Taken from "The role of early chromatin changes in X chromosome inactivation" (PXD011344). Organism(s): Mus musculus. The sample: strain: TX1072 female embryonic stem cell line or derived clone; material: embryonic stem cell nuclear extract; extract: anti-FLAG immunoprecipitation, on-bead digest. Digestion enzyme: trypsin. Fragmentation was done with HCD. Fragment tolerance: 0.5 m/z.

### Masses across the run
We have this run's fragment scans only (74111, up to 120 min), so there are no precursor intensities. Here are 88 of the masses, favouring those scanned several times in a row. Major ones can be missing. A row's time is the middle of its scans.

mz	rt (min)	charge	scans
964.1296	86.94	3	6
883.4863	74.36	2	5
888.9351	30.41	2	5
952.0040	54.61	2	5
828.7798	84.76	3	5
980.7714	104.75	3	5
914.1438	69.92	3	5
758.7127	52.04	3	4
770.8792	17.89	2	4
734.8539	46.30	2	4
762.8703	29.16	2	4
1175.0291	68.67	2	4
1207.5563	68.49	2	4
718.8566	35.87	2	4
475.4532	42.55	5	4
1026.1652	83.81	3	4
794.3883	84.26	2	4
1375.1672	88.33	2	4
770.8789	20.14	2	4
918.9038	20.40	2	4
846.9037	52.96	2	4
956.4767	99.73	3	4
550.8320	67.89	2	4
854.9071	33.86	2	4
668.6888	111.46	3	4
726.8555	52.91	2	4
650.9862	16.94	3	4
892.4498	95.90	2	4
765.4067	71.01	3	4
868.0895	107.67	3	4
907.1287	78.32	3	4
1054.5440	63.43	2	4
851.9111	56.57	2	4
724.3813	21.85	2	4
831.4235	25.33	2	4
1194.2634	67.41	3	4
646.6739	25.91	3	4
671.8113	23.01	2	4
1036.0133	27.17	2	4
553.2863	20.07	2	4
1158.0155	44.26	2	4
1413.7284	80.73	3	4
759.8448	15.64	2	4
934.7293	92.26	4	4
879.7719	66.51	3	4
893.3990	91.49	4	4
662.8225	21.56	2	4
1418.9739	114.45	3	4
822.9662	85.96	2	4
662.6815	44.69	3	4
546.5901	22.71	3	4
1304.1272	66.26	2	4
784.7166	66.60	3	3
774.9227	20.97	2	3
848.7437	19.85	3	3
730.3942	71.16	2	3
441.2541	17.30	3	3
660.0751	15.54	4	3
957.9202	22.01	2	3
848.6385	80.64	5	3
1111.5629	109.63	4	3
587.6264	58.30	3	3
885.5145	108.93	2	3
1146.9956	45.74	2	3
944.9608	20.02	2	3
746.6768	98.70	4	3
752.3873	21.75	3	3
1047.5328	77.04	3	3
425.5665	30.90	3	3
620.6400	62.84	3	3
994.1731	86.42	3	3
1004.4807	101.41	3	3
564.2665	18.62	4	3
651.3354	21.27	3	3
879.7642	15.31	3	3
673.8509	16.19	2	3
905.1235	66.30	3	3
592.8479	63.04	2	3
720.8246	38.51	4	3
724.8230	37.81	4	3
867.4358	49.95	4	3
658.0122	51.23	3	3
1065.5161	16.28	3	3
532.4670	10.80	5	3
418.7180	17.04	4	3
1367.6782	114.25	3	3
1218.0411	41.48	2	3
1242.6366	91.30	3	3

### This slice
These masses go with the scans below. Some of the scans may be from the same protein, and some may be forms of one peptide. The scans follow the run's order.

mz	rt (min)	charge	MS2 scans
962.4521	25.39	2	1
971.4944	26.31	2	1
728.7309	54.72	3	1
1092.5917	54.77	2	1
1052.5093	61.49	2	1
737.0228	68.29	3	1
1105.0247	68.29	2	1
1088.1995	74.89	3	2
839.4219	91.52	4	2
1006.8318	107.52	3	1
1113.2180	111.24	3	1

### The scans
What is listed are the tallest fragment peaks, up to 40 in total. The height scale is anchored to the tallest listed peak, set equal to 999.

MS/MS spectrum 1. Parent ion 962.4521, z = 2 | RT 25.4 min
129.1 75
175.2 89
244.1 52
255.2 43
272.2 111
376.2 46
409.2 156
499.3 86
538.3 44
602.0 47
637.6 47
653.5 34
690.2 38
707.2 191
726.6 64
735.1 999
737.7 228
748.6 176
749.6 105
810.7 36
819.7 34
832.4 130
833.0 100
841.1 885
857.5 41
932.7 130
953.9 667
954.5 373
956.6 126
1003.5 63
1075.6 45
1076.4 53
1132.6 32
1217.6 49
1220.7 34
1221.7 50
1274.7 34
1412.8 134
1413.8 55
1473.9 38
Interpreted peaks: 735.1: y11^2; 841.1: y13^2; 953.9: prec-18^2; 409.2: y3; 272.2: y2; 175.2: y1; 1003.5: y7-17; 244.1: b2; 1217.6: y9-17; 538.3: y4; 255.2: y2-17; 857.5: y6; 690.2: b6; 653.5: y10^2
Candidates, best first:
- NEPDYATLYYREHPR	0.99
From: NEDD4-binding protein 3 (N4bp3, Q8C7U1)

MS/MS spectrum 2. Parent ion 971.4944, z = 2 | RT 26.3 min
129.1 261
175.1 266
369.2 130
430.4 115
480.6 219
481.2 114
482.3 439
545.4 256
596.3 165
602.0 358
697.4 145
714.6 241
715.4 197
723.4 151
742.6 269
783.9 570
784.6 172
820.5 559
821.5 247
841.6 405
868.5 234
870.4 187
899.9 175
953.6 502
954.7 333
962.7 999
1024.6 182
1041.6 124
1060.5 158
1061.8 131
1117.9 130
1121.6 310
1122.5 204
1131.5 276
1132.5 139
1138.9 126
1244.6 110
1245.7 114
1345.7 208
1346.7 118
Interpreted peaks: 820.5: y8; 1121.6: b11; 1131.5: y11; 175.1: y1; 821.5: y8+i; 1345.7: y13; 1122.5: b11+i; 870.4: y17^2; 596.3: b6; 1060.5: y10; 723.4: y7; 697.4: b7; 1132.5: y11+i; 1346.7: y13+i; 1244.6: y12
Candidates, best first:
- SNGSLHTLACHPPLSPGPR with an M+1 precursor	0.99
From: NEDD4-binding protein 3 (N4bp3, Q8C7U1)

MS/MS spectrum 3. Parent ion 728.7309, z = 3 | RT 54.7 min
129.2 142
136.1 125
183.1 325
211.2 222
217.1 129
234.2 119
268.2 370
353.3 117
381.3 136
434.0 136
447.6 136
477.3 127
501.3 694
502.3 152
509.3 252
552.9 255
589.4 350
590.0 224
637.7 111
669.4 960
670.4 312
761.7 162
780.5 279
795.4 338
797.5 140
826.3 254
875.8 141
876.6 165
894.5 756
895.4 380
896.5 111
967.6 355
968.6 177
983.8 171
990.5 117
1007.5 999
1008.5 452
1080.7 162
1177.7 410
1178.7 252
Interpreted peaks: 1007.5: b11; 669.4: y7; 894.5: b10; 501.3: y5; 1008.5: b11+i; 1177.7: y12; 895.4: b10+i; 967.6: y10; 589.4: y12^2; 795.4: b9; 670.4: y7+i; 780.5: y8-17; 552.9: b12^2; 1178.7: y12+i; 968.6: y10+i; 1080.7: y11; 502.3: y5+i; 129.2: y1-18; 797.5: y8; 447.6: b10^2; 217.1: y2-17; 477.3: b5; 234.2: y2; 990.5: b11-17
Candidates, best first:
- NGPHASSSGVLPLGLQPAPGLSK	0.99
From: Centrosomal protein of 85 kDa (Cep85, Q8BMK0)

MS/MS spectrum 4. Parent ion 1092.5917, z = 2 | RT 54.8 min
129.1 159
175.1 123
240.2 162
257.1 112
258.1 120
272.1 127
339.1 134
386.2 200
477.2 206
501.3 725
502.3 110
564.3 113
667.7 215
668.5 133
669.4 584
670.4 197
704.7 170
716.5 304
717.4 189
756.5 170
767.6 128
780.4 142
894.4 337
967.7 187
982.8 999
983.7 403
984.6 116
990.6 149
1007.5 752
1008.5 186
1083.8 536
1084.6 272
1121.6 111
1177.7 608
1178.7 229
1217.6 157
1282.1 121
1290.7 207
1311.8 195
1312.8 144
Same neutral mass as scan 3, in a different charge state and at about the same time. Shared peaks include scan 3's b5, b10, b11, y5, y7, y10 and y12.
Interpreted peaks: 1007.5: b11; 501.3: y5; 1177.7: y12; 669.4: y7; 1083.8: prec-18^2; 894.4: b10; 1178.7: y12+i; 1290.7: y13; 477.2: b5; 386.2: y4-18; 670.4: y7+i; 967.7: y10; 1008.5: b11+i; 129.1: y1-18; 1217.6: b13; 990.6: b11-17; 780.4: y8-17; 767.6: y16^2; 564.3: b6; 502.3: y5+i
Candidates, best first:
- NGPHASSSGVLPLGLQPAPGLSK	0.90
From: Centrosomal protein of 85 kDa (Cep85, Q8BMK0)

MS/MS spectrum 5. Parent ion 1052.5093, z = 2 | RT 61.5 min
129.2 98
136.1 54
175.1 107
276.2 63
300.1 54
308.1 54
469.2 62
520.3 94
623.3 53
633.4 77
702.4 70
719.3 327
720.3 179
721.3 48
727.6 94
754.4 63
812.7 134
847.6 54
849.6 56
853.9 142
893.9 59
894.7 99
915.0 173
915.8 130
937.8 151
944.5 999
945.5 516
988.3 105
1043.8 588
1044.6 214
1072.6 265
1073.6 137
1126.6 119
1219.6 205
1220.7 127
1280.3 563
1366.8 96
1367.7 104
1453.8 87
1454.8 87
Interpreted peaks: 944.5: y8; 1043.8: prec-18^2; 945.5: y8+i; 719.3: y6; 1072.6: y9; 1219.6: y10; 937.8: y16^2; 1073.6: y9+i; 812.7: y14^2; 1220.7: y10+i; 175.1: y1; 988.3: y17^2; 1367.7: b12-18; 1366.8: y11; 520.3: b5-18; 727.6: y12^2; 1454.8: a13; 1453.8: y12; 633.4: b6-18; 702.4: y6-17; 893.9: y15^2; 136.1: imm Y; 300.1: b3-18; 847.6: y7; 623.3: a6
Candidates, best first:
- ETSYGLSFFKPQPGNFER	0.99
From: Sorting and assembly machinery component 50 homolog (Samm50, Q8BGH2)

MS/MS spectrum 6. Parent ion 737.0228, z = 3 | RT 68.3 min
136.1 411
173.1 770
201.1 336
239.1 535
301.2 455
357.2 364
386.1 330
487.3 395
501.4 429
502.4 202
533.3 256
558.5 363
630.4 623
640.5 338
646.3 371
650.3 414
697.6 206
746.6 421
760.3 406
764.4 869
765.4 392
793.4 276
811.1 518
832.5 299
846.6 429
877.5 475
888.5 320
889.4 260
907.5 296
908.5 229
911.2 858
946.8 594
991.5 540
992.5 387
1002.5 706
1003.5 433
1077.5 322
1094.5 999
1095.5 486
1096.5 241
Interpreted peaks: 1094.5: y10; 764.4: y7; 1002.5: b9; 991.5: y9; 239.1: b2; 1095.5: y10+i; 877.5: y8; 301.2: y3; 1003.5: b9+i; 650.3: y6; 136.1: imm Y; 760.3: b6; 487.3: y5; 765.4: y7+i; 992.5: y9+i; 646.3: b5; 558.5: b10^2; 386.1: b3; 888.5: b8; 533.3: b4
Candidates, best first:
- THFFLNAGNLCNLNYGEGPK	0.99
From: Sorting and assembly machinery component 50 homolog (Samm50, Q8BGH2)

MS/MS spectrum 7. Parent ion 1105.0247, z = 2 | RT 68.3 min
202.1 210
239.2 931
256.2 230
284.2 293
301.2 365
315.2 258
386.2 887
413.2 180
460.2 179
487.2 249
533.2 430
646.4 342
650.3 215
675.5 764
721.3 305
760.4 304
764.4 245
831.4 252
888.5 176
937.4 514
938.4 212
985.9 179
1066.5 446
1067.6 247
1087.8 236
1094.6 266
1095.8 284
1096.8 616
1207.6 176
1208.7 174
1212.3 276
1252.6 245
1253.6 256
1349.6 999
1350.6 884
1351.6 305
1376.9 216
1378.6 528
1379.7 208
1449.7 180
Same neutral mass as scan 6, in a different charge state and at about the same time. The peaks in common include scan 6's b5, b6, b8, y3, y5, y6, y7 and y10.
Interpreted peaks: 239.2: b2; 386.2: b3; 1378.6: y13; 533.2: b4; 301.2: y3; 646.4: b5; 760.4: b6; 284.2: y3-17; 1094.6: y10; 831.4: b7; 487.2: y5; 764.4: y7; 650.3: y6; 1379.7: y13+i; 1449.7: y14; 413.2: y4-17; 985.9: y18^2; 1207.6: y11; 888.5: b8
Candidates, best first:
- THFFLNAGNLCNLNYGEGPK	0.99
From: Sorting and assembly machinery component 50 homolog (Samm50, Q8BGH2)

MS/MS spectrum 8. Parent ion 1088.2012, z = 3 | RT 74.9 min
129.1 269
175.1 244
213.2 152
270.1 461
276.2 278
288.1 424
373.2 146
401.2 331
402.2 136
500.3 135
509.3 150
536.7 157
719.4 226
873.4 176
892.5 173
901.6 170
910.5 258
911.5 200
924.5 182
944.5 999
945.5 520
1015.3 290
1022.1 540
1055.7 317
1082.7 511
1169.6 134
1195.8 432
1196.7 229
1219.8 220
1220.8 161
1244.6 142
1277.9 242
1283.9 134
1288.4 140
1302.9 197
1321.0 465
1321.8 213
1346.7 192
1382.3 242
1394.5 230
Against scan 5, the neutral mass is about 1158.58 Da heavier. Shared peaks include that scan's y1, y6, y8 and y10.
Interpreted peaks: 944.5: y8; 945.5: y8+i; 1321.0: y23^2; 1195.8: y21^2; 175.1: y1; 1394.5: y24^2; 719.4: y6; 1219.8: y10; 873.4: b7; 1220.8: y10+i; 1288.4: b11
Candidates, best first:
- VTFQFSYGTKETSYGLSFFKPQPGNFER	0.90
From: Sorting and assembly machinery component 50 homolog (Samm50, Q8BGH2)

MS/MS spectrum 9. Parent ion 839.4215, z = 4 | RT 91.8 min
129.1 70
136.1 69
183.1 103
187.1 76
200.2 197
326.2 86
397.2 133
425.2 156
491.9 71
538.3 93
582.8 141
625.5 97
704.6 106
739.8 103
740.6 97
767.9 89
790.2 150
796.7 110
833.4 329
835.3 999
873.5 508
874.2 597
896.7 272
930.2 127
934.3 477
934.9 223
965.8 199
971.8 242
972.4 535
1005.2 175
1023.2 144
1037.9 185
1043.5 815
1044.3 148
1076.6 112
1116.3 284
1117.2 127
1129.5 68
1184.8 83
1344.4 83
Interpreted peaks: 835.3: prec-18^4; 1043.5: y28^3; 873.5: y15^2; 934.3: y25^3; 1116.3: y20^2; 896.7: y24^3; 965.8: y17^2; 200.2: a2; 1005.2: y27^3; 425.2: b4-17; 790.2: y21^3; 1023.2: y18^2; 930.2: y16^2; 1076.6: y29^3; 796.7: b15-18^2 or b15-17^2; 739.8: y12^2 or b14-18^2; 625.5: y10^2; 538.3: b5-17; 767.9: y13^2; 326.2: b3-17; 1344.4: y24^2; 1184.8: y21^2
Candidates, best first:
- QVDVLIDTCHGEDALPNGLDVTFEVTELRR	0.99
From: Sorting and assembly machinery component 50 homolog (Samm50, Q8BGH2)

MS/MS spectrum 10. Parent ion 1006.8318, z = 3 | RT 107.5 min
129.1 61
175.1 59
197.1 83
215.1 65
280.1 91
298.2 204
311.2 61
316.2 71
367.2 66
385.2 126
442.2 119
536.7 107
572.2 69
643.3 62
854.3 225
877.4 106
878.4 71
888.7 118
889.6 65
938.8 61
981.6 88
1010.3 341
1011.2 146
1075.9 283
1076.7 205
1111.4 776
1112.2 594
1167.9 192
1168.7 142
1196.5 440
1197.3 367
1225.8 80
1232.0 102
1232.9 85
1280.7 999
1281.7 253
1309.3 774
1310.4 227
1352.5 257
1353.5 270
Interpreted peaks: 1111.4: y20^2; 1196.5: y22^2; 1010.3: y18^2; 1075.9: y19^2; 1352.5: y26^2; 298.2: b3-18; 1167.9: y21^2; 385.2: b4-18; 442.2: b5-18; 888.7: y15^2; 877.4: y7; 1232.0: y23^2; 981.6: y17^2; 197.1: b2-18; 316.2: b3; 878.4: y7+i; 215.1: b2; 643.3: y5; 175.1: y1
Candidates, best first:
- [Acetyl]-ATTSGPAGIAMGSVGSLLERQDFSPEELR	0.90
From: NEDD4-binding protein 3 (N4bp3, Q8C7U1)

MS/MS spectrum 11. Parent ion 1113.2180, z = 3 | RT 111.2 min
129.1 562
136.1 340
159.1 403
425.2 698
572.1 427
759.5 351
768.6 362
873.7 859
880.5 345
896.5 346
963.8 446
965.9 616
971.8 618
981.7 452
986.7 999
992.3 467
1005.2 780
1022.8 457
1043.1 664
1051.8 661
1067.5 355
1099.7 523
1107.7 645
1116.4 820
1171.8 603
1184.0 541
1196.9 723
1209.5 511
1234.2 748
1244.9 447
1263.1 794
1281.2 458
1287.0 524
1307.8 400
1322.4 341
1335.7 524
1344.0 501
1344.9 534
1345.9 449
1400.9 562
Relative to scan 9, the neutral mass is about 17.02 Da lighter. Recurring here: that scan's y15^2, y17^2, y18^2, y20^2, y24^2, y24^3 and y27^3.
Interpreted peaks: 873.7: y15^2; 1116.4: y20^2; 1005.2: y27^3; 425.2: b4; 965.9: y17^2; 1400.9: y25^2; 1287.0: y23^2; 1344.0: y24^2; 1022.8: y18^2; 896.5: y24^3
Candidates, best first:
- [Gln->pyro-Glu]-QVDVLIDTCHGEDALPNGLDVTFEVTELRR	0.90
From: Sorting and assembly machinery component 50 homolog (Samm50, Q8BGH2)

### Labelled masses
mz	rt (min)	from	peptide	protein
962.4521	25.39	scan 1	NEPDYATLYYREHPR	N4bp3
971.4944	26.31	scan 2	SNGSLHTLACHPPLSPGPR with an M+1 precursor	N4bp3
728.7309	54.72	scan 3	NGPHASSSGVLPLGLQPAPGLSK	Cep85
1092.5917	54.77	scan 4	NGPHASSSGVLPLGLQPAPGLSK	Cep85
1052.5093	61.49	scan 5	ETSYGLSFFKPQPGNFER	Samm50
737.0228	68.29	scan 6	THFFLNAGNLCNLNYGEGPK	Samm50
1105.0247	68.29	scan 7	THFFLNAGNLCNLNYGEGPK	Samm50
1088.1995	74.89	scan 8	VTFQFSYGTKETSYGLSFFKPQPGNFER	Samm50
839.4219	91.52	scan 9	QVDVLIDTCHGEDALPNGLDVTFEVTELRR	Samm50
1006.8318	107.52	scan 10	[Acetyl]-ATTSGPAGIAMGSVGSLLERQDFSPEELR	N4bp3
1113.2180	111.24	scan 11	[Gln->pyro-Glu]-QVDVLIDTCHGEDALPNGLDVTFEVTELRR	Samm50

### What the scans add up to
- Scans 1, 2 and 10: 3 peptides of NEDD4-binding protein 3 (N4bp3, Q8C7U1). These scans cover residues 2-30, 75-89 and 141-159 of its 537 residues.
- Scans 5, 6, 7, 8, 9 and 11: 4 peptides of Sorting and assembly machinery component 50 homolog (Samm50, Q8BGH2). These scans cover residues 98-127, 159-186 and 393-412 of its 469 residues.